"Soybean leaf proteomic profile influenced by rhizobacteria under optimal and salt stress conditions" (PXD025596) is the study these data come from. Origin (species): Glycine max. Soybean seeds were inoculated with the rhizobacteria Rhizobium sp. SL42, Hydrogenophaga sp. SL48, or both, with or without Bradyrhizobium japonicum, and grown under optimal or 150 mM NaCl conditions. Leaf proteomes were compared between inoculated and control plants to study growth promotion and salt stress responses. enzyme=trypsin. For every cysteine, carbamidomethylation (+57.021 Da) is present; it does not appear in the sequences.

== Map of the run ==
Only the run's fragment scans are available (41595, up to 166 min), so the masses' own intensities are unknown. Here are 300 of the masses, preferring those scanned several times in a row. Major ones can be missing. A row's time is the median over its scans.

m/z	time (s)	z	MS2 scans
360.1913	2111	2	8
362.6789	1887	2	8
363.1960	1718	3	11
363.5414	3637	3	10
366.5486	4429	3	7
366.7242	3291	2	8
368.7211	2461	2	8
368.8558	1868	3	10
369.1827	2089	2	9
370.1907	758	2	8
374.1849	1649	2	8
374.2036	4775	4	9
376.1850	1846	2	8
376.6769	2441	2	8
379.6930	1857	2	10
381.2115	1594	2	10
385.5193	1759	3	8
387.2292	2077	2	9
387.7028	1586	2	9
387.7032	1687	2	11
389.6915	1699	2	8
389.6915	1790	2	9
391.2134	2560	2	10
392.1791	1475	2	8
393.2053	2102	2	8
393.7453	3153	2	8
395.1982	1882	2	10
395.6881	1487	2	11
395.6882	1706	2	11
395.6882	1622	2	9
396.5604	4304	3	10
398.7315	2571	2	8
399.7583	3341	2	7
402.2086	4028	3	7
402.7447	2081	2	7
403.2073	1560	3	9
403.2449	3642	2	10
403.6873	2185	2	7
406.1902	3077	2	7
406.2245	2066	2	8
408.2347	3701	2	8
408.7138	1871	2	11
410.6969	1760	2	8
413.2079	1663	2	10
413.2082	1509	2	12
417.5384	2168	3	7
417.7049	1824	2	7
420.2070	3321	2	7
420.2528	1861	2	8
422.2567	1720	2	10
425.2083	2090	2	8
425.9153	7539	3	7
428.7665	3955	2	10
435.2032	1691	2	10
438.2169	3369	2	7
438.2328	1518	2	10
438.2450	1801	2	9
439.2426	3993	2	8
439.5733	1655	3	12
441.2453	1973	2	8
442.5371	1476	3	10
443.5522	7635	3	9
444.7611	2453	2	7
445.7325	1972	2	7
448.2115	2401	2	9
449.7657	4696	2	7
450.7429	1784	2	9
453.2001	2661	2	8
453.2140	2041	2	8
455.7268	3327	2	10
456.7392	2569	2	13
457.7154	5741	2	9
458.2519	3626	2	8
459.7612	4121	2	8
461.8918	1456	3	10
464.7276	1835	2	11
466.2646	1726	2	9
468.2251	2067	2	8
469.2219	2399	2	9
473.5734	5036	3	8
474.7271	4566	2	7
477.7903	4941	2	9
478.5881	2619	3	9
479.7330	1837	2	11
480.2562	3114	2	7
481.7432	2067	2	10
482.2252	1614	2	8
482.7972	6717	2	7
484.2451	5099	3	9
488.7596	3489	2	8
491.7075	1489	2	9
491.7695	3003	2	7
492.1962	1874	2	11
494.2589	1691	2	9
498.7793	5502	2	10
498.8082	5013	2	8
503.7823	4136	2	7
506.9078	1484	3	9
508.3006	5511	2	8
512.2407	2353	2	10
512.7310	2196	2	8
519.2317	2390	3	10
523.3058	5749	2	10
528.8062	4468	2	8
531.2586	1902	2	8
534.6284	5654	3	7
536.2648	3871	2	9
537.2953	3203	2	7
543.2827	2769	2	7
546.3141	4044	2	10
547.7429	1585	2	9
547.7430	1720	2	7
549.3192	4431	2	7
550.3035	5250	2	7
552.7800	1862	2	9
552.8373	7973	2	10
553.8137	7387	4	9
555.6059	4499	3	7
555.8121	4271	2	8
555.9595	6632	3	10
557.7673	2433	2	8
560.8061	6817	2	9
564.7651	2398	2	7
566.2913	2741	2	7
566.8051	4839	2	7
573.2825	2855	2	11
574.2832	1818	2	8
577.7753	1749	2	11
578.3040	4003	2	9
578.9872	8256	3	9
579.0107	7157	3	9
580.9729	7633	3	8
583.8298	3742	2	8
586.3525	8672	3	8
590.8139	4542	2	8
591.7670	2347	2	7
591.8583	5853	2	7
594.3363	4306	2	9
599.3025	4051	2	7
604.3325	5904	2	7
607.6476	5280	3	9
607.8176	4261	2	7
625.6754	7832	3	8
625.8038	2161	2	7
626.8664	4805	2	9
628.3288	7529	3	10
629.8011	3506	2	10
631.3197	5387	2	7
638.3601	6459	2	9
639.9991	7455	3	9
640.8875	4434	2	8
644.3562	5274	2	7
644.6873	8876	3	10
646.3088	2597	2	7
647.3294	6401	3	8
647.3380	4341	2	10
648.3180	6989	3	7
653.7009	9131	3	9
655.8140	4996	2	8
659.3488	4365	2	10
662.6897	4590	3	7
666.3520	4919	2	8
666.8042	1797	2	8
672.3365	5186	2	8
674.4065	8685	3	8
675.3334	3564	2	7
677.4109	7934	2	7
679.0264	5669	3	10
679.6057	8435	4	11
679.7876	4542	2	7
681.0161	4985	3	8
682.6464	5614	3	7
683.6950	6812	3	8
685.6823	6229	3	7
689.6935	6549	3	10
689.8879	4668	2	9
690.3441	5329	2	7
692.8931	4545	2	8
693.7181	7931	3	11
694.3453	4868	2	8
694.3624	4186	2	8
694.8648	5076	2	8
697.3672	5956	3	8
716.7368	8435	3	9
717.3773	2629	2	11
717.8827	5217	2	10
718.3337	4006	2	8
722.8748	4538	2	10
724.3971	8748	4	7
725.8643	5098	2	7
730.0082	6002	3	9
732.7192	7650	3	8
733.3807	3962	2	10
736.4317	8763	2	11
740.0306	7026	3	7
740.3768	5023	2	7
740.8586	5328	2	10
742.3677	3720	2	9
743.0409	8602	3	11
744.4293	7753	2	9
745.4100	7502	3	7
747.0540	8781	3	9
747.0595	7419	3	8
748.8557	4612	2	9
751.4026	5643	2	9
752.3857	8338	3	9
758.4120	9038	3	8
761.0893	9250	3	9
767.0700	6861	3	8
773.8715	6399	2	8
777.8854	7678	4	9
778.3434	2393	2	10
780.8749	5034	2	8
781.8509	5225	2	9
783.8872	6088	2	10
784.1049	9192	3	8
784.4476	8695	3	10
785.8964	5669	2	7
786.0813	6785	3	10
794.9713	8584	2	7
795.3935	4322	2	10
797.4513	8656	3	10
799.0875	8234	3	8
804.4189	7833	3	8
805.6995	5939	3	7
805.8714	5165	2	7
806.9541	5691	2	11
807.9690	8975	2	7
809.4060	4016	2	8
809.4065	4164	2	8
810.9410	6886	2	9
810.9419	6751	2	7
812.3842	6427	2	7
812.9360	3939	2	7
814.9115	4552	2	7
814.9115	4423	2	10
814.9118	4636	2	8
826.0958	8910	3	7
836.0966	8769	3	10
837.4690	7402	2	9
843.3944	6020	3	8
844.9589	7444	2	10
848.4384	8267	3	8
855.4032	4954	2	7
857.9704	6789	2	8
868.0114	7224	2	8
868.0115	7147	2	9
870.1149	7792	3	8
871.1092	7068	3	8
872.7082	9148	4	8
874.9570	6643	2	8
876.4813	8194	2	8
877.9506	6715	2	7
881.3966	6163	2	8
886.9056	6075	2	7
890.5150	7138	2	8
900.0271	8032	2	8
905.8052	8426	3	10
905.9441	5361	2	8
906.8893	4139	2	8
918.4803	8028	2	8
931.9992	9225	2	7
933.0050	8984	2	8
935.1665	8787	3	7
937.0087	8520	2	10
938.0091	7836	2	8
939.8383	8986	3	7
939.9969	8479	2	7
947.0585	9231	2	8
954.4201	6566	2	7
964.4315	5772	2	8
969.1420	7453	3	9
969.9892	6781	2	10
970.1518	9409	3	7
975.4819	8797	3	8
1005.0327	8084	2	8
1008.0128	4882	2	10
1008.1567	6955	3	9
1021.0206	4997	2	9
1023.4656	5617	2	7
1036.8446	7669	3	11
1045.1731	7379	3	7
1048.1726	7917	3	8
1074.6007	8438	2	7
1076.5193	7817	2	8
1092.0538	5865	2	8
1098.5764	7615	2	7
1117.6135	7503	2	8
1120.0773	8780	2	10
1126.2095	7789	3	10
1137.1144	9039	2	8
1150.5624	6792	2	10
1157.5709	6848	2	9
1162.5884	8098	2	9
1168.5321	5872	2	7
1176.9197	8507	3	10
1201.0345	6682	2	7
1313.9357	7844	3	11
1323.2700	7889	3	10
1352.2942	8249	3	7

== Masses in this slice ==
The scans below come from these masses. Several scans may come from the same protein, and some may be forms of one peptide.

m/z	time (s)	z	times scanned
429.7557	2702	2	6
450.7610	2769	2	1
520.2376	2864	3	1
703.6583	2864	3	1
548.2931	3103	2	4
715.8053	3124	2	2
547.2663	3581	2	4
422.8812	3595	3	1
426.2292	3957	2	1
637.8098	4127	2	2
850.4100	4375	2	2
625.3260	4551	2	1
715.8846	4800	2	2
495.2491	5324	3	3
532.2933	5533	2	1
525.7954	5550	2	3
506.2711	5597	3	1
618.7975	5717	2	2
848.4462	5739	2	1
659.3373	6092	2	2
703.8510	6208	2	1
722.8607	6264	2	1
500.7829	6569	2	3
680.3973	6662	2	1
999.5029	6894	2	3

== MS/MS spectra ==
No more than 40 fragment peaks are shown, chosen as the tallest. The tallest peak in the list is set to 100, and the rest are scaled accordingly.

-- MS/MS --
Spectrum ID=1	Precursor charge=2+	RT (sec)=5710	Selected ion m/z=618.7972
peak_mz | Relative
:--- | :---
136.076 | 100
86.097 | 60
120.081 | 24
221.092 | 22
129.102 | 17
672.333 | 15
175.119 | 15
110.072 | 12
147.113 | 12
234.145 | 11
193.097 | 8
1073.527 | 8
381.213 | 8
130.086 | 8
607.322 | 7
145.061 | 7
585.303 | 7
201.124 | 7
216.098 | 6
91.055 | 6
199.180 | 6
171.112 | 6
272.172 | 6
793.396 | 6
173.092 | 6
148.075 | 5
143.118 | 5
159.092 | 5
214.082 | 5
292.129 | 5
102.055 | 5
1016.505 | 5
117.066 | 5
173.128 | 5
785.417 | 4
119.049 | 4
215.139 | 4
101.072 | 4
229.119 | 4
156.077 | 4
Candidate peptides: {"YGSGSISGFFSK": "99%"}
Protein: Aspartic proteinase (LOC100776327, I1LAZ3)
Marked peaks:
147.113  y1 +K
234.145  y2 +S
381.213  y3 +F
585.303  y5 +GF
672.333  y6 +S
785.417  y7 +I
1016.505  y10 +SGS
1073.527  y11 +G
221.092  b2 +YG
129.102  y1-H2O
130.086  y1-NH3
193.097  a2
117.066  int GS-CO
145.061  int GS
173.128  int SI-CO
201.124  int SI
292.129  int SGF
86.097  L/I immonium
120.081  F immonium
136.076  Y immonium

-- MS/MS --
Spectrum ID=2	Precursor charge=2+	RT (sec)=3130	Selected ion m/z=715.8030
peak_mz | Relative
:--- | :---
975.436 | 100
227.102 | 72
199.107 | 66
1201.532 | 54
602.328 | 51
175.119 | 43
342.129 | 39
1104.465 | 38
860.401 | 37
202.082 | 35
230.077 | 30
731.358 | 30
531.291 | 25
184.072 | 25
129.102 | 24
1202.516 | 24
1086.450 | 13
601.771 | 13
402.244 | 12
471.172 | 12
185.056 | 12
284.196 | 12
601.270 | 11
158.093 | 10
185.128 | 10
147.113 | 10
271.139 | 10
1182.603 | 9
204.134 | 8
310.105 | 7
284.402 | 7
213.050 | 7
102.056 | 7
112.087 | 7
Candidate peptides: {"NDPEDEEAENIR": "99%"}
Protein: Tripeptidyl-peptidase 2 (LOC100798235, I1MPM3)
Marked peaks:
175.119  y1 +R
402.244  y3 +NI
531.291  y4 +E
602.328  y5 +A
731.358  y6 +E
860.401  y7 +E
975.436  y8 +D
1104.465  y9 +E
1201.532  y10 +P
601.270  y10++
230.077  b2 +ND
158.093  y1-NH3
1086.450  y9-H2O
213.050  b2-NH3
310.105  b3-NH3
202.082  a2
199.107  int PE-CO
227.102  int PE
342.129  int DPE
471.172  int PEDE
102.056  E immonium
112.087  R-NH3 immonium
601.771  y10++ iso1

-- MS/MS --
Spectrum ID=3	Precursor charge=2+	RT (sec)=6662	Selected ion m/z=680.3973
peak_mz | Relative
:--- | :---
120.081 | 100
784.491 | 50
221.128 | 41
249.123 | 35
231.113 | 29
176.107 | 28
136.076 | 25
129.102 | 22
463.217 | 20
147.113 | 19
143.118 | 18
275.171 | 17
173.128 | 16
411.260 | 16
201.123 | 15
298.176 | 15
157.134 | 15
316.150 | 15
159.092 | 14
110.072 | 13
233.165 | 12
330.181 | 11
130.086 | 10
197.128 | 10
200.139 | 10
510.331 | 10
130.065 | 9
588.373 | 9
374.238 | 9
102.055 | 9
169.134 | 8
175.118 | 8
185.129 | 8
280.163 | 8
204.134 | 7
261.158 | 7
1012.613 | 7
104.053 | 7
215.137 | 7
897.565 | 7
Candidate peptides: {"FTVDIPVTLVAGK": "99%"}
Protein: Beta-galactosidase (LOC100804036, I1M4L7)
Marked peaks:
147.113  y1 +K
204.134  y2 +G
275.171  y3 +A
374.238  y4 +V
588.373  y6 +TL
784.491  y8 +PV
1012.613  y10 +DI
249.123  b2 +FT
463.217  b4 +VD
129.102  y1-H2O
130.086  y1-NH3
231.113  b2-H2O
330.181  b3-H2O
221.128  a2
169.134  int PV-CO
173.128  int TV-CO
197.128  int PV
201.123  int TV
215.137  int TL
280.163  int PVT-H2O
298.176  int PVT
316.150  int TVD
411.260  int IPVT
510.331  int PVTLV
120.081  F immonium

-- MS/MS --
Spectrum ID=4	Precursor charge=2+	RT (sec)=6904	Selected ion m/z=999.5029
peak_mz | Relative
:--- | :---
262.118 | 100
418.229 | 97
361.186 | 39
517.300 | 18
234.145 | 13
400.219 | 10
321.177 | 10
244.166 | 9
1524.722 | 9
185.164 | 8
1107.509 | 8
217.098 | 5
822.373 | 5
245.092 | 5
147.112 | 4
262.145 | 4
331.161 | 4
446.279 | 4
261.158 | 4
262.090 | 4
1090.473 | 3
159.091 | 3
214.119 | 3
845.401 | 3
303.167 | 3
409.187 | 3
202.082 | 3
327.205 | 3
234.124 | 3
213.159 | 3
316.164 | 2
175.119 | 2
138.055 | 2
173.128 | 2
Candidate peptides: {"FNVIFDTGSSNLWVPSSK": "90%"}
Protein: Aspartic proteinase (LOC100776327, I1LAZ3)
Marked peaks:
147.112  y1 +K
234.145  y2 +S
321.177  y3 +S
418.229  y4 +P
517.300  y5 +V
1524.722  y14
262.118  b2 +FN
361.186  b3 +V
303.167  y3-H2O
400.219  y4-H2O
245.092  b2-NH3
234.124  a2
185.164  int VI-CO
202.082  int SN
213.159  int VI
214.119  int NV
261.158  int IF
327.205  int NVI
159.091  W immonium

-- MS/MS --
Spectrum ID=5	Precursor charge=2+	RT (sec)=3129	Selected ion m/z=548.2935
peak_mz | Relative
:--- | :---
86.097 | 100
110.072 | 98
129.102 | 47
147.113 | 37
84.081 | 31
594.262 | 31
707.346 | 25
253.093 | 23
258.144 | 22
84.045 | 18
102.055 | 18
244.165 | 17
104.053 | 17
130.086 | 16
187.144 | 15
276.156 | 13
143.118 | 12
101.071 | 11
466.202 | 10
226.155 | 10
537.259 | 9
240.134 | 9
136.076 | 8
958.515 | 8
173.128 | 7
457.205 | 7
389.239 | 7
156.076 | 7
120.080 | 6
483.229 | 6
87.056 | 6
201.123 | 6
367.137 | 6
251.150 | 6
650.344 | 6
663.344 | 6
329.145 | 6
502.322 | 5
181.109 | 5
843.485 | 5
Candidate peptides: {"HDNVQILEK": "99%"}
Protein: Tripeptidyl-peptidase 2 (LOC100798235, I1MPM3)
Marked peaks:
147.113  y1 +K
276.156  y2 +E
389.239  y3 +L
502.322  y4 +I
843.485  y7 +NVQ
958.515  y8 +D
253.093  b2 +HD
367.137  b3 +N
466.202  b4 +V
594.262  b5 +Q
707.346  b6 +I
129.102  y1-H2O
130.086  y1-NH3
258.144  y2-H2O
329.145  int DNV
457.205  int DNVQ
84.045  E-H2O immonium
84.081  K-NH3 immonium
86.097  L/I immonium
87.056  N immonium
101.071  Q immonium
102.055  E immonium
110.072  H immonium

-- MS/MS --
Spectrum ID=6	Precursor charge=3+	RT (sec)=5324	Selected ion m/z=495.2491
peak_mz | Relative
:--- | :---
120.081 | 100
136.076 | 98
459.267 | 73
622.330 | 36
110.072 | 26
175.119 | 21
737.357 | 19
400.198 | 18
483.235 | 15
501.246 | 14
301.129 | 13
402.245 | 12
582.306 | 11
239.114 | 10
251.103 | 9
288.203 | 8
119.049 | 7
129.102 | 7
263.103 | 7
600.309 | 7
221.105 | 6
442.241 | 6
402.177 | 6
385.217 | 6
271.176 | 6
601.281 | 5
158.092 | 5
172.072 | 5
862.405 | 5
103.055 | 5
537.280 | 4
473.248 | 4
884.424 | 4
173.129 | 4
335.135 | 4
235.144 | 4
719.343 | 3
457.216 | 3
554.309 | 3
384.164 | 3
Candidate peptides: {"VYHTVFDYGNLR": "99%"}
Protein: Aspartic proteinase (LOC100776327, I1LAZ3)
Marked peaks:
175.119  y1 +R
288.203  y2 +L
402.245  y3 +N
459.267  y4 +G
622.330  y5 +Y
737.357  y6 +D
884.424  y7 +F
400.198  b3 +VYH
501.246  b4 +T
600.309  b5 +V
862.405  b7 +FD
158.092  y1-NH3
271.176  y2-NH3
385.217  y3-NH3
442.241  y4-NH3
719.343  y6-H2O
483.235  b4-H2O
582.306  b5-H2O
235.144  a2
473.248  a4
172.072  int GN
221.105  int HT-H2O
239.114  int HT
263.103  int FD
301.129  int YH
335.135  int YGN
384.164  int YHT-H2O
402.177  int YHT
110.072  H immonium
120.081  F immonium
136.076  Y immonium

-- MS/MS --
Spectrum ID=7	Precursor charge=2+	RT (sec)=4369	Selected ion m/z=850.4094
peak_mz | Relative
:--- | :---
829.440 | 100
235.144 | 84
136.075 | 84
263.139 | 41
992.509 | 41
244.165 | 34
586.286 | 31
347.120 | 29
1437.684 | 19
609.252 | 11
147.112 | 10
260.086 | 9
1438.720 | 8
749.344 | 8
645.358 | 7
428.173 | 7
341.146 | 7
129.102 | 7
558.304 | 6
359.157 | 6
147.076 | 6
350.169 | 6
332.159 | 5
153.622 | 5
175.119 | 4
Candidate peptides: {"VYSSGDVYPSSSNLPK": "99%"}
Protein: Tripeptidyl-peptidase 2 (LOC100798235, I1MPM3)
Marked peaks:
147.112  y1 +K
244.165  y2 +P
645.358  y6
829.440  y8 +PS
992.509  y9 +Y
1437.684  y14
263.139  b2 +VY
350.169  b3 +S
609.252  b6 +SGD
129.102  y1-H2O
332.159  b3-H2O
235.144  a2
260.086  int SGD
347.120  int SSGD
359.157  int SGDV
586.286  int PSSSNL
136.075  Y immonium

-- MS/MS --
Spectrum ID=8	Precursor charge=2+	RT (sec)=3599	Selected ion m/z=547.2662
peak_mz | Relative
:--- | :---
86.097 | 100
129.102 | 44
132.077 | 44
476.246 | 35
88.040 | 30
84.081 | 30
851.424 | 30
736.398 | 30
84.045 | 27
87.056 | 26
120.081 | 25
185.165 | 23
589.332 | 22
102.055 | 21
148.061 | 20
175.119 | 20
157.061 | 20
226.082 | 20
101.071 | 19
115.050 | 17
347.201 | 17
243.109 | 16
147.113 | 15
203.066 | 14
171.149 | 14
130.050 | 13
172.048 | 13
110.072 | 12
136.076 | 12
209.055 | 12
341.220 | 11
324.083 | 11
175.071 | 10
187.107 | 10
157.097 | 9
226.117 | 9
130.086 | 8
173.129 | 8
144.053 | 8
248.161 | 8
Candidate peptides: {"NQDFIEATR": "99%"}
Protein: Aspartic proteinase (LOC100776327, I1LAZ3)
Marked peaks:
175.119  y1 +R
347.201  y3 +AT
476.246  y4 +E
589.332  y5 +I
736.398  y6 +F
851.424  y7 +D
243.109  b2 +NQ
226.082  b2-NH3
87.056  a1
84.045  E-H2O immonium
86.097  L/I immonium
88.040  D immonium
101.071  Q immonium
102.055  E immonium
120.081  F immonium

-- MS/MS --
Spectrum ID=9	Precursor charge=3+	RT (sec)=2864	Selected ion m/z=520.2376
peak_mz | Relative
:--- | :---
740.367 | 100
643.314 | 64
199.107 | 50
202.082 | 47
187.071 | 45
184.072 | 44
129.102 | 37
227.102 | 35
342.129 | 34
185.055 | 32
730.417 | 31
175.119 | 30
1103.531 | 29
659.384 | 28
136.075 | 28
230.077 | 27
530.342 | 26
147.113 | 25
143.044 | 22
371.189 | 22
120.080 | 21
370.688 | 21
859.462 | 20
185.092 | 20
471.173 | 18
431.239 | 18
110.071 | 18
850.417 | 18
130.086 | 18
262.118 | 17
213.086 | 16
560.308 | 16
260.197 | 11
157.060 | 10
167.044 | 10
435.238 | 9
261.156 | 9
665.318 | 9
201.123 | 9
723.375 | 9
Compared with scan 2, the neutral mass is about 128.10 Da heavier. Shared peaks include scan 2's b2. Shifted by that mass: that scan's y3 to 530.342 (y4 here), y4 to 659.384 (y5 here), y5 to 730.417 (y6 here), y6 to 859.462 (y7 here), y8 to 1103.531 (y9 here).
Candidate peptides: {"NDPEDEEAENIRK": "98%"}
Protein: Tripeptidyl-peptidase 2 (LOC100798235, I1MPM3)
Marked peaks:
147.113  y1 +K
530.342  y4 +NIR
659.384  y5 +E
730.417  y6 +A
859.462  y7 +E
1103.531  y9 +DE
665.318  y11++ +PE
230.077  b2 +ND
129.102  y1-H2O
130.086  y1-NH3
202.082  a2
342.129  int DPE
471.173  int PEDE

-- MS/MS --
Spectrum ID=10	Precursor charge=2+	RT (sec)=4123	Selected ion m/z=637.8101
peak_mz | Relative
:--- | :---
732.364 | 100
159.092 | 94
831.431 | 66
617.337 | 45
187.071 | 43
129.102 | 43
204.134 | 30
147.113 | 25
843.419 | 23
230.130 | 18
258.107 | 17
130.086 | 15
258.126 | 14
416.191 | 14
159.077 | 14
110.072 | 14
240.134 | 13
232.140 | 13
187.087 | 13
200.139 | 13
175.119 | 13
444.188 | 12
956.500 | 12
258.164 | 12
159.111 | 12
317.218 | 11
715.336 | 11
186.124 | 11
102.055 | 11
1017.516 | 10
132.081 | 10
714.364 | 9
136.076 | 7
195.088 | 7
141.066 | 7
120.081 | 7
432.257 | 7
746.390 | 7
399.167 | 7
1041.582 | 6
Candidate peptides: {"GEAWVNGESIGR": "99%"}
Protein: Beta-galactosidase (LOC100804036, I1M4L7) (or a close relative)
Marked peaks:
175.119  y1 +R
232.140  y2 +G
432.257  y4 +SI
732.364  y7 +NGE
831.431  y8 +V
1017.516  y9 +W
187.071  b2 +GE
258.107  b3 +A
444.188  b4 +W
715.336  y7-NH3
159.077  a2
416.191  a4
230.130  int AW-CO
258.126  int AW
102.055  E immonium
159.092  W immonium

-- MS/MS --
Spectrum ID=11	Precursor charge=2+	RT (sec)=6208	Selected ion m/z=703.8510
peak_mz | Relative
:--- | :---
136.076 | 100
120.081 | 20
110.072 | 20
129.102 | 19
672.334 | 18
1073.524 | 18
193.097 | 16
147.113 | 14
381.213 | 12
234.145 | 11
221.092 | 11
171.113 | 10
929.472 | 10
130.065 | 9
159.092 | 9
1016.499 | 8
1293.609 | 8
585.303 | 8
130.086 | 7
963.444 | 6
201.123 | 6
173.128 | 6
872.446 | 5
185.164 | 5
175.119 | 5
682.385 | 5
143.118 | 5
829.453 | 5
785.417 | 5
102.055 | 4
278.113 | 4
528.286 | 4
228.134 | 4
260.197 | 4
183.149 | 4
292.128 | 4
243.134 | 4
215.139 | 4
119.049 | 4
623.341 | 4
Compared with scan 1, this peptide measures about 170.11 Da heavier. Shared peaks include scan 1's y1, y2, y3, y5, y6, y7, y10 and y11.
Candidate peptides: {"IGYGSGSISGFFSK": "99%"}
Protein: Aspartic proteinase (LOC100776327, I1LAZ3)
Marked peaks:
147.113  y1 +K
234.145  y2 +S
381.213  y3 +F
528.286  y4 +F
585.303  y5 +G
672.334  y6 +S
785.417  y7 +I
872.446  y8 +S
929.472  y9 +G
1016.499  y10 +S
1073.524  y11 +G
1293.609  y13 +GY
171.113  b2 +IG
129.102  y1-H2O
130.086  y1-NH3
143.118  a2
173.128  int SI-CO
193.097  int GY-CO
201.123  int SI
221.092  int GY
278.113  int GYG
292.128  int SGF
120.081  F immonium
136.076  Y immonium

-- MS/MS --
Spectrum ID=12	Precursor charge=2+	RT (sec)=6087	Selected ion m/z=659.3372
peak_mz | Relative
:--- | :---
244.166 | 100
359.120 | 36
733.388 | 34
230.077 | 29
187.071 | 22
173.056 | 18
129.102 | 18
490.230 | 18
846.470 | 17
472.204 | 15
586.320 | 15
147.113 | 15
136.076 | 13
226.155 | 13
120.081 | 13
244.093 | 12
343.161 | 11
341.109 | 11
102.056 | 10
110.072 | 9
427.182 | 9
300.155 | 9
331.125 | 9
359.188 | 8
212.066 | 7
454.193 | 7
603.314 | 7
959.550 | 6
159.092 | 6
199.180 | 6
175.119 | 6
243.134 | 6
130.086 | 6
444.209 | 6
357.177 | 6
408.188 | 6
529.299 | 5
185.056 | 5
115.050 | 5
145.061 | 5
Candidate peptides: {"DGGELIFGGIDPK": "99%"}
Protein: Aspartic proteinase (LOC100776327, I1LAZ3)
Marked peaks:
147.113  y1 +K
244.166  y2 +P
359.188  y3 +D
529.299  y5 +GI
586.320  y6 +G
733.388  y7 +F
846.470  y8 +I
959.550  y9 +L
173.056  b2 +DG
230.077  b3 +G
359.120  b4 +E
472.204  b5 +L
129.102  y1-H2O
130.086  y1-NH3
226.155  y2-H2O
212.066  b3-H2O
341.109  b4-H2O
454.193  b5-H2O
145.061  a2
331.125  a4
444.209  a5
115.050  int GG
187.071  int GE
243.134  int EL
244.093  int GGE
300.155  int GEL
343.161  int GGID
357.177  int GGEL
102.056  E immonium
120.081  F immonium

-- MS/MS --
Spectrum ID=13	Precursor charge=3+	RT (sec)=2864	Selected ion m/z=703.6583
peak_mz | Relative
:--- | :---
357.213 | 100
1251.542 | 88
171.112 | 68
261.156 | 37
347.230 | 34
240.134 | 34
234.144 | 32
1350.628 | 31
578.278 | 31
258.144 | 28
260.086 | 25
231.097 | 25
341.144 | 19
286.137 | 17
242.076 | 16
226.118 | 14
Candidate peptides: {"AVDGSVTEVGGDSNKDTTDNK": "90%"}
Protein: SIT4 phosphatase-associated family protein (LOC100789286, K7LBE9)
Marked peaks:
261.156  y2 +NK
578.278  y5 +TTD
1251.542  y12
1350.628  y13 +V
171.112  b2 +AV
286.137  b3 +D
258.144  a3
231.097  int TE
242.076  int DGS-H2O
260.086  int DGS

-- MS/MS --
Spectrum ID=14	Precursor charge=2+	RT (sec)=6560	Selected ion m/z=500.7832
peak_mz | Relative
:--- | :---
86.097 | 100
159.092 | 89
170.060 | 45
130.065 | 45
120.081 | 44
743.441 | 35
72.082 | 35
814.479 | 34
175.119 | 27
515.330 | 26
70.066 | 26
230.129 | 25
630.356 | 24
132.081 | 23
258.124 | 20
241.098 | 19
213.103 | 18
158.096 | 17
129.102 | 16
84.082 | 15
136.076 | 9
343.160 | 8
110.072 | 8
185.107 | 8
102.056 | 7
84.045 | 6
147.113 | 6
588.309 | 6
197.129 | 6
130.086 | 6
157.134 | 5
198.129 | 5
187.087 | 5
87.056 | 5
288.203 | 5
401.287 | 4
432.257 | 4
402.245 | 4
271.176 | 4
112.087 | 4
Candidate peptides: {"WAIDNLLR": "98%"}
Protein: UspA domain-containing protein (LOC100306505, C6SZN6)
Marked peaks:
175.119  y1 +R
288.203  y2 +L
401.287  y3 +L
515.330  y4 +N
630.356  y5 +D
743.441  y6 +I
814.479  y7 +A
258.124  b2 +WA
271.176  y2-NH3
230.129  a2
343.160  int IDN
86.097  L/I immonium
87.056  N immonium
112.087  R-NH3 immonium
159.092  W immonium

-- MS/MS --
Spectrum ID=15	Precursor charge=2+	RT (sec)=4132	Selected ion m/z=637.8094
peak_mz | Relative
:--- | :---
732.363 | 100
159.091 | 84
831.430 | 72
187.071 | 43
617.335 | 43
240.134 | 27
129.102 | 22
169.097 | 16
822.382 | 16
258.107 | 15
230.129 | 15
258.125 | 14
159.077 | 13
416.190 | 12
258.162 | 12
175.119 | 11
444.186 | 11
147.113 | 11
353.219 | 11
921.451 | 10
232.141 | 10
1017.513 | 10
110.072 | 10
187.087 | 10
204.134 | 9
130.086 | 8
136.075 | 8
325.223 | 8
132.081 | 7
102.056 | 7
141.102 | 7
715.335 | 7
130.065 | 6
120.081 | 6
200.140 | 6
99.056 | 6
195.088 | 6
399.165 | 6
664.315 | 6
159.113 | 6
Same precursor as scan 10 and at about the same time. Recurring here: that scan's b2, b3, b4, y1, y2, y7, y8 and y9.
Candidate peptides: {"GEAWVNGESIGR": "99%"}
Protein: Beta-galactosidase (LOC100804036, I1M4L7) (or a close relative)
Marked peaks:
175.119  y1 +R
232.141  y2 +G
732.363  y7
831.430  y8 +V
1017.513  y9 +W
187.071  b2 +GE
258.107  b3 +A
444.186  b4 +W
715.335  y7-NH3
159.077  a2
416.190  a4
230.129  int AW-CO
258.125  int AW
102.056  E immonium
159.091  W immonium

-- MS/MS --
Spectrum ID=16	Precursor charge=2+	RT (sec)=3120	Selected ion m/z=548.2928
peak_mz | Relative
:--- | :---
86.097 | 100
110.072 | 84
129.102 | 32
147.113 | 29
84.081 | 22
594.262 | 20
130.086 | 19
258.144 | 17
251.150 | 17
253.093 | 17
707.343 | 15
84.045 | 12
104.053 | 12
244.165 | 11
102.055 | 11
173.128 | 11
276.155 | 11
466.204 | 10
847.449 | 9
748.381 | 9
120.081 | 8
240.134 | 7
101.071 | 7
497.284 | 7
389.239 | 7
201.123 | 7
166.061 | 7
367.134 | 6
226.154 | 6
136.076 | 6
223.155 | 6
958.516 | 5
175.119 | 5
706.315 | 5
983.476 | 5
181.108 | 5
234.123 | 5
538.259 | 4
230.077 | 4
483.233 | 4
The same precursor as scan 5 and at about the same time. Recurring here: that scan's b3, b4, b5, b6, y1, y2, y3 and y8.
Candidate peptides: {"HDNVQILEK": "99%"}
Protein: Tripeptidyl-peptidase 2 (LOC100798235, I1MPM3)
Marked peaks:
147.113  y1 +K
276.155  y2 +E
389.239  y3 +L
958.516  y8
253.093  b2 +HD
367.134  b3 +N
466.204  b4 +V
594.262  b5 +Q
707.343  b6 +I
129.102  y1-H2O
130.086  y1-NH3
258.144  y2-H2O
230.077  int DN
84.045  E-H2O immonium
84.081  K-NH3 immonium
86.097  L/I immonium
101.071  Q immonium
102.055  E immonium
110.072  H immonium

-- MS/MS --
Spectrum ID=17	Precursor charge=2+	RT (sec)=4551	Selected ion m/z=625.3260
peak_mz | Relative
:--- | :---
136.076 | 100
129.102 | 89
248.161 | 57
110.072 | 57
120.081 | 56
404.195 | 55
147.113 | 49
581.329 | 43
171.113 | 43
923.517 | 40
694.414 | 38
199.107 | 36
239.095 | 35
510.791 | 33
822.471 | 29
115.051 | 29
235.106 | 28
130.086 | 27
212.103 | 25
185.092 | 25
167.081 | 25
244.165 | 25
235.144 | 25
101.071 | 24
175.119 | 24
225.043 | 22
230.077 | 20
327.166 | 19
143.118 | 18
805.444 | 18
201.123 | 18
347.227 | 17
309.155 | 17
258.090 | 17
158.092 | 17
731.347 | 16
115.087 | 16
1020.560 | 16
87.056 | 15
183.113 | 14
Candidate peptides: {"GGDPTQISFVTK": "99%"}
Protein: Beta-galactosidase (LOC100804036, I1M4L7)
Marked peaks:
147.113  y1 +K
248.161  y2 +T
347.227  y3 +V
581.329  y5 +SF
694.414  y6 +I
822.471  y7 +Q
923.517  y8 +T
510.791  y9++ +P
115.051  b2 +GG
230.077  b3 +D
129.102  y1-H2O
130.086  y1-NH3
805.444  y7-NH3
87.056  a2
309.155  int PTQ-H2O
327.166  int PTQ
101.071  Q immonium
120.081  F immonium

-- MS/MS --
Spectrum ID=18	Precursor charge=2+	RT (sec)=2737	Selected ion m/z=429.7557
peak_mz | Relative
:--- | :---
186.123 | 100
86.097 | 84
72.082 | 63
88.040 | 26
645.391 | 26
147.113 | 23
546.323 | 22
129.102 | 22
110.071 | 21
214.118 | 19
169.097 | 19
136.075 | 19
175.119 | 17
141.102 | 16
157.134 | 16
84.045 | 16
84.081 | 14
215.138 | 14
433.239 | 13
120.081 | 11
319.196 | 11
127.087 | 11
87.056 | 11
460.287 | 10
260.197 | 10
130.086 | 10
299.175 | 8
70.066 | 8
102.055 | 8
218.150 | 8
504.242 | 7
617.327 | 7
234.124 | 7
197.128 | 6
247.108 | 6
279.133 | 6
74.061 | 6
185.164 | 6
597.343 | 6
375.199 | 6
Candidate peptides: {"NVVLNTAK": "99%"}
Protein: Beta-galactosidase (LOC100804036, I1M4L7)
Marked peaks:
147.113  y1 +K
218.150  y2 +A
319.196  y3 +T
433.239  y4 +N
546.323  y5 +L
645.391  y6 +V
214.118  b2 +NV
129.102  y1-H2O
130.086  y1-NH3
87.056  a1
186.123  a2
72.082  V immonium
74.061  T immonium
84.081  K-NH3 immonium
86.097  L/I immonium

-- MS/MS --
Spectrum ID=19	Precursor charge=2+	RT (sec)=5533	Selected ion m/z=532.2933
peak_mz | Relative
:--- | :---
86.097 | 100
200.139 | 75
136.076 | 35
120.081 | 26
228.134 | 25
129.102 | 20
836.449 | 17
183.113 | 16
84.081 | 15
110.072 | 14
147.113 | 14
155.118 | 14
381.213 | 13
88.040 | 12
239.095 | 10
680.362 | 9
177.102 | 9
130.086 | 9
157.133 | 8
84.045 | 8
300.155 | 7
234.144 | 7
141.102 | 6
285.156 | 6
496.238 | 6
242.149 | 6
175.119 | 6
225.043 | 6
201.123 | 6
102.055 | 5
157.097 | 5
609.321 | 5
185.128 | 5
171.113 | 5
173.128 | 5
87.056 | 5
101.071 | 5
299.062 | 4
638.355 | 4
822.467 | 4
Candidate peptides: {"NIGVALDFSK": "99%"}
Protein: UspA domain-containing protein (LOC100306505, C6SZN6)
Marked peaks:
147.113  y1 +K
234.144  y2 +S
381.213  y3 +F
496.238  y4 +D
609.321  y5 +L
680.362  y6 +A
836.449  y8 +GV
228.134  b2 +NI
285.156  b3 +G
129.102  y1-H2O
130.086  y1-NH3
87.056  a1
200.139  a2
157.097  int GV
157.133  int AL-CO
171.113  int IG
185.128  int AL
300.155  int ALD
84.081  K-NH3 immonium
86.097  L/I immonium
88.040  D immonium
120.081  F immonium

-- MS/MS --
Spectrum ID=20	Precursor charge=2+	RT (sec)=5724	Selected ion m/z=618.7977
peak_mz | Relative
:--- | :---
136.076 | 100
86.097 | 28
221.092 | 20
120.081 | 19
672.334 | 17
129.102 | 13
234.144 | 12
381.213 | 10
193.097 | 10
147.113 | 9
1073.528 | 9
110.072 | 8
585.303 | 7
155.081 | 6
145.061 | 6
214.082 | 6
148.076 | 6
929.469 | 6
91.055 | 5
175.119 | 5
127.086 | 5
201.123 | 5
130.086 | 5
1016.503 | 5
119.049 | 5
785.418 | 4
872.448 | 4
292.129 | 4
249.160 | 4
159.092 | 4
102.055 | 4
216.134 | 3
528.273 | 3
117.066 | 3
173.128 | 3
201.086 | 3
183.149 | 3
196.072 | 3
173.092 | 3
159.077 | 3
Same precursor as scan 1 and at about the same time. The peaks in common include scan 1's y1, y2, y3, y5, y6, y7, y10 and y11.
Candidate peptides: {"YGSGSISGFFSK": "99%"}
Protein: Aspartic proteinase (LOC100776327, I1LAZ3)
Marked peaks:
147.113  y1 +K
234.144  y2 +S
381.213  y3 +F
585.303  y5 +GF
672.334  y6 +S
785.418  y7 +I
872.448  y8 +S
929.469  y9 +G
1016.503  y10 +S
1073.528  y11 +G
221.092  b2 +YG
129.102  y1-H2O
130.086  y1-NH3
216.134  y2-H2O
193.097  a2
117.066  int GS-CO
145.061  int GS
173.128  int SI-CO
201.123  int SI
292.129  int SGF
86.097  L/I immonium
120.081  F immonium
136.076  Y immonium

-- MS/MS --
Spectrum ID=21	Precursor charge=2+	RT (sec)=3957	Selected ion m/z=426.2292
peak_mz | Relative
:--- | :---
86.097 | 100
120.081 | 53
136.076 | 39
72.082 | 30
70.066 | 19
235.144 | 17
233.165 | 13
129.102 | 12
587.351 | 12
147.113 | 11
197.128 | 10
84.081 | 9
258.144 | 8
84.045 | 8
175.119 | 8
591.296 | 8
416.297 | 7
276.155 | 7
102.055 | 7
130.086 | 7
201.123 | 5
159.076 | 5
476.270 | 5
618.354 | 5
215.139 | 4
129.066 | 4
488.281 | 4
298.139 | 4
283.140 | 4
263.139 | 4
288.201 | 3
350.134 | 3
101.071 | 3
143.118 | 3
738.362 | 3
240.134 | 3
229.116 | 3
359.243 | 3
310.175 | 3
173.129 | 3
Candidate peptides: {"LFDSIEK": "50%", "LFDSLEK": "50%"}
I/L variants: identical fragment masses.
Protein: Dolichyl-diphosphooligosaccharide--protein glycosyltransferase subunit 2 (LOC100806815, K7MYQ2)
Marked peaks (first sequence):
147.113  y1 +K
276.155  y2 +E
476.270  y4 +SI
591.296  y5 +D
738.362  y6 +F
129.102  y1-H2O
130.086  y1-NH3
258.144  y2-H2O
233.165  a2
173.129  int SI-CO
201.123  int SI
350.134  int FDS
84.045  E-H2O immonium
84.081  K-NH3 immonium
86.097  L/I immonium
102.055  E immonium
120.081  F immonium

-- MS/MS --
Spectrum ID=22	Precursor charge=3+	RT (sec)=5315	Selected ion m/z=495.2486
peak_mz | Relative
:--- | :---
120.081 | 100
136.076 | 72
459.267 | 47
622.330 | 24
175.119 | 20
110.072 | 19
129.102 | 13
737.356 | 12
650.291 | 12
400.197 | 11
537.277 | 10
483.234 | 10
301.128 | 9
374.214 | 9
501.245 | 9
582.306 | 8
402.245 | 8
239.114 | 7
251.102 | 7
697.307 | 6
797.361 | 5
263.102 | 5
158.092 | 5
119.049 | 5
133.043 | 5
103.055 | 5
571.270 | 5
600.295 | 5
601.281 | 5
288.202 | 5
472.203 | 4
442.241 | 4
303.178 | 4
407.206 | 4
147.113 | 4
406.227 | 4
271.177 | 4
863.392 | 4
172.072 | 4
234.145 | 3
The same precursor as scan 6 and at about the same time. Shared peaks include scan 6's b3, b4, y1, y2, y3, y4, y5 and y6.
Candidate peptides: {"VYHTVFDYGNLR": "99%"}
Protein: Aspartic proteinase (LOC100776327, I1LAZ3)
Marked peaks:
175.119  y1 +R
288.202  y2 +L
402.245  y3 +N
459.267  y4 +G
622.330  y5 +Y
737.356  y6 +D
400.197  b3 +VYH
501.245  b4 +T
158.092  y1-NH3
271.177  y2-NH3
442.241  y4-NH3
483.234  b4-H2O
582.306  b5-H2O
172.072  int GN
239.114  int HT
263.102  int FD
301.128  int YH
110.072  H immonium
120.081  F immonium
136.076  Y immonium
Likely interfering peptide: SPTGEVIFGGETMR, charge 3, m/z 494.24; its peaks: y3 407.206, b5 472.203, b6 571.270, y6 650.291, y7 797.361

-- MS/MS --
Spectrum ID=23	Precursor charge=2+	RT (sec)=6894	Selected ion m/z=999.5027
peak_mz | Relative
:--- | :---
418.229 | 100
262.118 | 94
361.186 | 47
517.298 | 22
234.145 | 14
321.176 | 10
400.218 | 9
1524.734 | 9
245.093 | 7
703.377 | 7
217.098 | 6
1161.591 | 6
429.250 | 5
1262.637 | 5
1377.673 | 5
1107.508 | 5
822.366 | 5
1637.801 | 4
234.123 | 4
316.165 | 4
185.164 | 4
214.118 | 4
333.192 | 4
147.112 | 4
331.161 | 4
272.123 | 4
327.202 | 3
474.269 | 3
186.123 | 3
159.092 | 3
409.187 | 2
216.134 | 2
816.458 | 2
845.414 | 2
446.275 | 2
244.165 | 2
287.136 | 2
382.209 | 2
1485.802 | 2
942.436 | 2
Same precursor as scan 4 and at about the same time. Shared peaks include scan 4's b2, b3, y1, y2, y3, y4, y5 and y14.
Candidate peptides: {"FNVIFDTGSSNLWVPSSK": "99%"}
Protein: Aspartic proteinase (LOC100776327, I1LAZ3)
Marked peaks:
147.112  y1 +K
234.145  y2 +S
321.176  y3 +S
418.229  y4 +P
517.298  y5 +V
703.377  y6 +W
816.458  y7 +L
1161.591  y11
1262.637  y12 +T
1377.673  y13 +D
1524.734  y14 +F
1637.801  y15 +I
262.118  b2 +FN
361.186  b3 +V
474.269  b4 +I
216.134  y2-H2O
400.218  y4-H2O
245.093  b2-NH3
234.123  a2
333.192  a3
446.275  a4
186.123  int NV-CO
214.118  int NV
272.123  int PSS
327.202  int NVI
159.092  W immonium

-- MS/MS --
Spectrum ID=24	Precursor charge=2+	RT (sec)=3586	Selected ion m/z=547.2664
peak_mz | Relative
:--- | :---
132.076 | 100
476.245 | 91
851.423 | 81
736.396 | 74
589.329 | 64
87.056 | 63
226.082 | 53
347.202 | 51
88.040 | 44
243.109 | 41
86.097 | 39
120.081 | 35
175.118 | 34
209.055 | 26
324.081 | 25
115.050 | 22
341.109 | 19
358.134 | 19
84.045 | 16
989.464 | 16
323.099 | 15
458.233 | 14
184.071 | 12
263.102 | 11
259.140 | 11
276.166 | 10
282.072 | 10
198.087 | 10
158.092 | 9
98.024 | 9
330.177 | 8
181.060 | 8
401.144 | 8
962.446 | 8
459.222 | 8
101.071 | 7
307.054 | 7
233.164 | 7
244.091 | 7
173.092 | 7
The same precursor as scan 8 and at about the same time. The peaks in common include scan 8's b2, y1, y3, y4, y5, y6 and y7.
Candidate peptides: {"NQDFIEATR": "99%"}
Protein: Aspartic proteinase (LOC100776327, I1LAZ3)
Marked peaks:
175.118  y1 +R
276.166  y2 +T
347.202  y3 +A
476.245  y4 +E
589.329  y5 +I
736.396  y6 +F
851.423  y7 +D
243.109  b2 +NQ
358.134  b3 +D
158.092  y1-NH3
259.140  y2-NH3
330.177  y3-NH3
458.233  y4-H2O
459.222  y4-NH3
226.082  b2-NH3
341.109  b3-NH3
87.056  a1
173.092  int AT
244.091  int QD
263.102  int DF
84.045  E-H2O immonium
86.097  L/I immonium
88.040  D immonium
101.071  Q immonium
120.081  F immonium

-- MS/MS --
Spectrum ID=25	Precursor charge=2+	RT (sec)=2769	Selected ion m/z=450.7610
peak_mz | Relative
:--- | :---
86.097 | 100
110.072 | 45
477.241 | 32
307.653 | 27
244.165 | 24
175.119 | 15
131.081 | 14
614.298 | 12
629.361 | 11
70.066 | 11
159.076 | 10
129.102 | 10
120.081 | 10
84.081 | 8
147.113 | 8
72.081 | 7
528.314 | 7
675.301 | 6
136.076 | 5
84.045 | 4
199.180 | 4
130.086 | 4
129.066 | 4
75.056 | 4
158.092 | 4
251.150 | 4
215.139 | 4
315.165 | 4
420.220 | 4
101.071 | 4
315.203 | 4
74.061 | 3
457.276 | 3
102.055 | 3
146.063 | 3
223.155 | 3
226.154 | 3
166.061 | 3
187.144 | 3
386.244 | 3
Candidate peptides: {"SAITAAAAPK": "99%"}
Protein: RRM domain-containing protein (LOC100778595, I1JAG0)
Marked peaks:
147.113  y1 +K
244.165  y2 +P
315.203  y3 +A
386.244  y4 +A
457.276  y5 +A
528.314  y6 +A
629.361  y7 +T
159.076  b2 +SA
129.102  y1-H2O
130.086  y1-NH3
226.154  y2-H2O
131.081  a2
187.144  int IT-CO
215.139  int IT
315.165  int TAAA
70.066  P immonium
74.061  T immonium
84.081  K-NH3 immonium
86.097  L/I immonium

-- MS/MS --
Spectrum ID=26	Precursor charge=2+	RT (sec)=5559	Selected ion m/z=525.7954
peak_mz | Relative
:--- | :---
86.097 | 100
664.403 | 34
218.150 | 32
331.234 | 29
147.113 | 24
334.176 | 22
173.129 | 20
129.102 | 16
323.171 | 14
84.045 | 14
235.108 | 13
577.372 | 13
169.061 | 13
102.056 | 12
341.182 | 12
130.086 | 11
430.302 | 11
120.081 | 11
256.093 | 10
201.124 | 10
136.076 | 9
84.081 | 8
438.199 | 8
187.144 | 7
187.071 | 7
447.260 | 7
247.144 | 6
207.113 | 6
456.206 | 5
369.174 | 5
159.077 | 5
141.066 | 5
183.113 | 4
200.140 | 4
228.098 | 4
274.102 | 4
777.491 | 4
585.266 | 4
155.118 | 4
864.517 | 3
Candidate peptides: {"EGSLSFVLAK": "99%"}
Protein: Aspartic proteinase (LOC100776327, I1LAZ3)
Marked peaks:
147.113  y1 +K
218.150  y2 +A
331.234  y3 +L
430.302  y4 +V
577.372  y5 +F
664.403  y6 +S
777.491  y7 +L
864.517  y8 +S
187.071  b2 +EG
274.102  b3 +S
129.102  y1-H2O
130.086  y1-NH3
200.140  y2-H2O
201.124  y2-NH3
169.061  b2-H2O
256.093  b3-H2O
369.174  b4-H2O
456.206  b5-H2O
102.056  a1
159.077  a2
207.113  int SF-CO
235.108  int SF
247.144  int FV
334.176  int SFV
447.260  int LSFV
84.045  E-H2O immonium
84.081  K-NH3 immonium
86.097  L/I immonium
120.081  F immonium

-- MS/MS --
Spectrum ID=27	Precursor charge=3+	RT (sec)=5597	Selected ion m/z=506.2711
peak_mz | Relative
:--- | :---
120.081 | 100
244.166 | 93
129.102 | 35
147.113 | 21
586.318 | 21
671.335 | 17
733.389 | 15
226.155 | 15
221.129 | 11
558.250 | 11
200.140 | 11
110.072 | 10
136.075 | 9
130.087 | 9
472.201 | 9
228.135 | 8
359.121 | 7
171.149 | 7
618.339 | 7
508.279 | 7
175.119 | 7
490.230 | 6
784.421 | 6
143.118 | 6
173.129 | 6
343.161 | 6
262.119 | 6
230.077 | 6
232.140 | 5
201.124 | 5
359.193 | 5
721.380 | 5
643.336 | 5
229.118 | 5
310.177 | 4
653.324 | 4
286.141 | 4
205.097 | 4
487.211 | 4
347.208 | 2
Against scan 12, the neutral mass is about 199.13 Da heavier. Recurring here: that scan's y1, y2, y3, y6 and y7. Moved by the same mass: scan 12's b4 to 558.250 (b6 here), b5 to 671.335 (b7 here).
Candidate peptides: {"AKDGGELIFGGIDPK": "99%"}
Protein: Aspartic proteinase (LOC100776327, I1LAZ3)
Marked peaks:
147.113  y1 +K
244.166  y2 +P
359.193  y3 +D
586.318  y6 +GGI
733.389  y7 +F
200.140  b2 +AK
558.250  b6
671.335  b7 +L
784.421  b8 +I
129.102  y1-H2O
130.087  y1-NH3
226.155  y2-H2O
653.324  b7-H2O
201.124  int ID-CO
205.097  int FG
228.135  int GGI
229.118  int ID
230.077  int DGG
262.119  int FGG
286.141  int GID
343.161  int GGID
359.121  int DGGE
120.081  F immonium

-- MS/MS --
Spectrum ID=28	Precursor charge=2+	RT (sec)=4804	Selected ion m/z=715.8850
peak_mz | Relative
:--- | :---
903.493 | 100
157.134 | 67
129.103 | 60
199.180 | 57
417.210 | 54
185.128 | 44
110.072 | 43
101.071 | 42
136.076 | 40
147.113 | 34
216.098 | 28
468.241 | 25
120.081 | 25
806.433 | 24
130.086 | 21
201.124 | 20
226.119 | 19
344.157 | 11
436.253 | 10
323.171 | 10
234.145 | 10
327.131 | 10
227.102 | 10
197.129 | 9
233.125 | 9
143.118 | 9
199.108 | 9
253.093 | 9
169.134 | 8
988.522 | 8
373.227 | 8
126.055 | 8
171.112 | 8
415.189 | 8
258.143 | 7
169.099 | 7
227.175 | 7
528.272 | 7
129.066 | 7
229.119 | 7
Candidate peptides: {"AITNQPPQISFSK": "99%"}
Protein: Tripeptidyl-peptidase 2 (LOC100798235, I1MPM3)
Marked peaks:
147.113  y1 +K
234.145  y2 +S
468.241  y4 +SF
806.433  y7 +PQI
903.493  y8 +P
185.128  b2 +AI
528.272  b5 +TNQ
129.103  y1-H2O
130.086  y1-NH3
157.134  a2
323.171  int QPP
344.157  int TNQ
436.253  int PPQI
101.071  Q immonium
120.081  F immonium

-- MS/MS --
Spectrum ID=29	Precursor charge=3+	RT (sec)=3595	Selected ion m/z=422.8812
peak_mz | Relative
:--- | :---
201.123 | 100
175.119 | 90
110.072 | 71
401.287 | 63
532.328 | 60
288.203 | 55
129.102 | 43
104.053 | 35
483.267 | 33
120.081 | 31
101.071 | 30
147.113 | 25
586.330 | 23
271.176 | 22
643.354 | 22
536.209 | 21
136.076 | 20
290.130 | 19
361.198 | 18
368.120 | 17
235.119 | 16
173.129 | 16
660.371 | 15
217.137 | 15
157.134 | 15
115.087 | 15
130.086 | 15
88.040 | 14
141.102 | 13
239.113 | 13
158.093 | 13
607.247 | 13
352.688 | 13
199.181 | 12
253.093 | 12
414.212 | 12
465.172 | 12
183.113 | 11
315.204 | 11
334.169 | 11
Candidate peptides: {"APHDDAQMIIR": "99%"}
Protein: Protein transport protein SEC23 (LOC100789860, I1LN41)
Marked peaks:
175.119  y1 +R
288.203  y2 +I
401.287  y3 +I
532.328  y4 +M
536.209  b5
607.247  b6 +A
158.093  y1-NH3
271.176  y2-NH3
643.354  y5-NH3
141.102  a2
235.119  int PH
253.093  int HD
368.120  int HDD
465.172  int PHDD
88.040  D immonium
101.071  Q immonium
104.053  M immonium
110.072  H immonium

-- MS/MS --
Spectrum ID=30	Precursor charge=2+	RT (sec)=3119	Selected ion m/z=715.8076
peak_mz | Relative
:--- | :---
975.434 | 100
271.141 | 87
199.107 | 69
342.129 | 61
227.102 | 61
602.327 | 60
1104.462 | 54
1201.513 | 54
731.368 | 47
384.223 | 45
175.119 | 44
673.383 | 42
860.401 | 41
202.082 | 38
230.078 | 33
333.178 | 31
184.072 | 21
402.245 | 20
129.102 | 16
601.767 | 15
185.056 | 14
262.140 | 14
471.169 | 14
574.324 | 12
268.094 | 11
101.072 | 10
Same precursor as scan 2 and at about the same time. Recurring here: that scan's y1, y3, y5, y6, y7, y8, y9 and y10.
Candidate peptides: {"NDPEDEEAENIR": "99%"}
Protein: Tripeptidyl-peptidase 2 (LOC100798235, I1MPM3)
Marked peaks:
175.119  y1 +R
402.245  y3 +NI
602.327  y5 +AE
731.368  y6 +E
860.401  y7 +E
975.434  y8 +D
1104.462  y9 +E
1201.513  y10 +P
230.078  b2 +ND
202.082  a2
199.107  int PE-CO
227.102  int PE
342.129  int DPE
471.169  int PEDE

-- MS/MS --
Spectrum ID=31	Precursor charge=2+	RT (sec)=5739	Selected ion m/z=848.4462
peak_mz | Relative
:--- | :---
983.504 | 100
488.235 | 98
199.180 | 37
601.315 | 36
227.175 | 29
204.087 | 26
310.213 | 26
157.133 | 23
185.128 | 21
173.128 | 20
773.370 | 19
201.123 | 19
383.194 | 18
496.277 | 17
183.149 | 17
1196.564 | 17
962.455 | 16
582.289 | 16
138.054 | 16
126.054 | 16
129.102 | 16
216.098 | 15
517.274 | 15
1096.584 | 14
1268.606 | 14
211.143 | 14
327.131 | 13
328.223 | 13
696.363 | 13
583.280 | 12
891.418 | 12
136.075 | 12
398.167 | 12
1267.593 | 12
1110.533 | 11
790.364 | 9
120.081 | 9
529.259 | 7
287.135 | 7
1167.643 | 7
Candidate peptides: {"ALENTAIPIGDLPEDK": "90%"}
Protein: Tripeptidyl-peptidase 2 (LOC100798235, I1MPM3)
Marked peaks:
488.235  y4
601.315  y5 +L
773.370  y7 +GD
983.504  y9 +PI
1096.584  y10 +I
185.128  b2 +AL
529.259  b5 +ENT
129.102  y1-H2O
582.289  b6-H2O
583.280  b6-NH3
696.363  b7-NH3
157.133  a2
183.149  int IP-CO
211.143  int IP
216.098  int NT
287.135  int NTA
383.194  int PIGD
496.277  int PIGDL
Likely interfering peptide: LITVASFATSADAANNK, charge 2, m/z 847.44; its peaks: b2 227.175, b3 328.223, y5 517.274, y8 790.364, y9 891.418, y10 962.455, y13 1267.593

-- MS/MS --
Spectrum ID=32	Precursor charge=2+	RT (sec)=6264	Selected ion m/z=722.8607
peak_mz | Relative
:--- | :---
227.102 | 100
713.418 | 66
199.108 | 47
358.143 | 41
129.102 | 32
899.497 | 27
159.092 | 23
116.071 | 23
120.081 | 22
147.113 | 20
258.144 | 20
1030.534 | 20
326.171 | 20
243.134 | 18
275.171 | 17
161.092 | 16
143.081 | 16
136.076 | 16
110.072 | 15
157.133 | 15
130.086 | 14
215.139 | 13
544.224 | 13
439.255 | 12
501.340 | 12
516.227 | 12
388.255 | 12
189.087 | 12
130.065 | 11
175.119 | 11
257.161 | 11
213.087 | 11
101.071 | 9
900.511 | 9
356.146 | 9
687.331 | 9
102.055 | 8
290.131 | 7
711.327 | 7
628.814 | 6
Candidate peptides: {"STPEMWPDLIQK": "99%"}
Protein: Beta-galactosidase (LOC100804036, I1M4L7)
Marked peaks:
147.113  y1 +K
275.171  y2 +Q
388.255  y3 +I
501.340  y4 +L
713.418  y6 +PD
899.497  y7 +W
1030.534  y8 +M
628.814  y10++ +PE
189.087  b2 +ST
129.102  y1-H2O
130.086  y1-NH3
257.161  y2-H2O
161.092  a2
258.144  a3
326.171  int PDL
358.143  int PEM
439.255  int PDLI
544.224  int PEMW
101.071  Q immonium
102.055  E immonium
159.092  W immonium

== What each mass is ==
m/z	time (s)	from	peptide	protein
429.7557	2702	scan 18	NVVLNTAK	Beta-galactosidase (I1M4L7)
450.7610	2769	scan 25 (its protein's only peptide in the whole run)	SAITAAAAPK	RRM domain-containing protein (I1JAG0) (rests on one peptide)
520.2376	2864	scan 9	NDPEDEEAENIRK	Tripeptidyl-peptidase 2 (I1MPM3)
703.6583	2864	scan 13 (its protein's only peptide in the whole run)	AVDGSVTEVGGDSNKDTTDNK	SIT4 phosphatase-associated family protein (K7LBE9) (rests on one peptide)
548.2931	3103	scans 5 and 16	HDNVQILEK	Tripeptidyl-peptidase 2 (I1MPM3)
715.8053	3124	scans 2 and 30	NDPEDEEAENIR	Tripeptidyl-peptidase 2 (I1MPM3)
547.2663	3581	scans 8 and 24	NQDFIEATR	Aspartic proteinase (I1LAZ3)
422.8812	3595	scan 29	APHDDAQMIIR	Protein transport protein SEC23 (I1LN41)
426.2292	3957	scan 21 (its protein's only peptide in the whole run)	LFDSIEK (I or L uncertain)	Dolichyl-diphosphooligosaccharide--protein glycosyltransferase subunit 2 (K7MYQ2) (rests on one peptide)
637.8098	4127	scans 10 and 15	GEAWVNGESIGR	Beta-galactosidase (I1M4L7) (or a close relative)
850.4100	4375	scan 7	VYSSGDVYPSSSNLPK	Tripeptidyl-peptidase 2 (I1MPM3)
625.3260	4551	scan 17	GGDPTQISFVTK	Beta-galactosidase (I1M4L7)
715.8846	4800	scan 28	AITNQPPQISFSK	Tripeptidyl-peptidase 2 (I1MPM3)
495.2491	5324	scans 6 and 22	VYHTVFDYGNLR	Aspartic proteinase (I1LAZ3)
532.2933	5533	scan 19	NIGVALDFSK	UspA domain-containing protein (C6SZN6)
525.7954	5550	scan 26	EGSLSFVLAK	Aspartic proteinase (I1LAZ3)
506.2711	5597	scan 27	AKDGGELIFGGIDPK	Aspartic proteinase (I1LAZ3)
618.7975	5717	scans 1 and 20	YGSGSISGFFSK	Aspartic proteinase (I1LAZ3)
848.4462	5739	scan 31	ALENTAIPIGDLPEDK	Tripeptidyl-peptidase 2 (I1MPM3)
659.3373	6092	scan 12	DGGELIFGGIDPK	Aspartic proteinase (I1LAZ3)
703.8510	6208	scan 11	IGYGSGSISGFFSK	Aspartic proteinase (I1LAZ3)
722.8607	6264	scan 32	STPEMWPDLIQK	Beta-galactosidase (I1M4L7)
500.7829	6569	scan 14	WAIDNLLR	UspA domain-containing protein (C6SZN6)
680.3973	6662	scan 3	FTVDIPVTLVAGK	Beta-galactosidase (I1M4L7)
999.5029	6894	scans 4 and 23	FNVIFDTGSSNLWVPSSK	Aspartic proteinase (I1LAZ3)

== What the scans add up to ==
- Scans 1, 4, 6, 8, 11, 12, 20, 22, 23, 24, 26 and 27: 8 peptides of Aspartic proteinase (LOC100776327, I1LAZ3). These scans cover residues 99-116, 146-159, 171-189, 234-248 and 498-509 of its 516 residues.
- Scans 2, 5, 7, 9, 16, 28, 30 and 31: 6 peptides of Tripeptidyl-peptidase 2 (LOC100798235, I1MPM3). These scans cover residues 516-531, 683-695, 913-928, 939-947 and 1165-1177 of its 1337 residues.
- Scans 3, 10, 15, 17, 18 and 32: 5 peptides of Beta-galactosidase (LOC100804036, I1M4L7). These scans cover residues 52-63, 407-414, 525-537, 644-655 and 715-726 of its 840 residues. 1 of the peptides could also come from a close relative.
- Scans 14 and 19: 2 peptides of UspA domain-containing protein (LOC100306505, C6SZN6). These scans cover residues 6-15 and 23-30 of its 164 residues.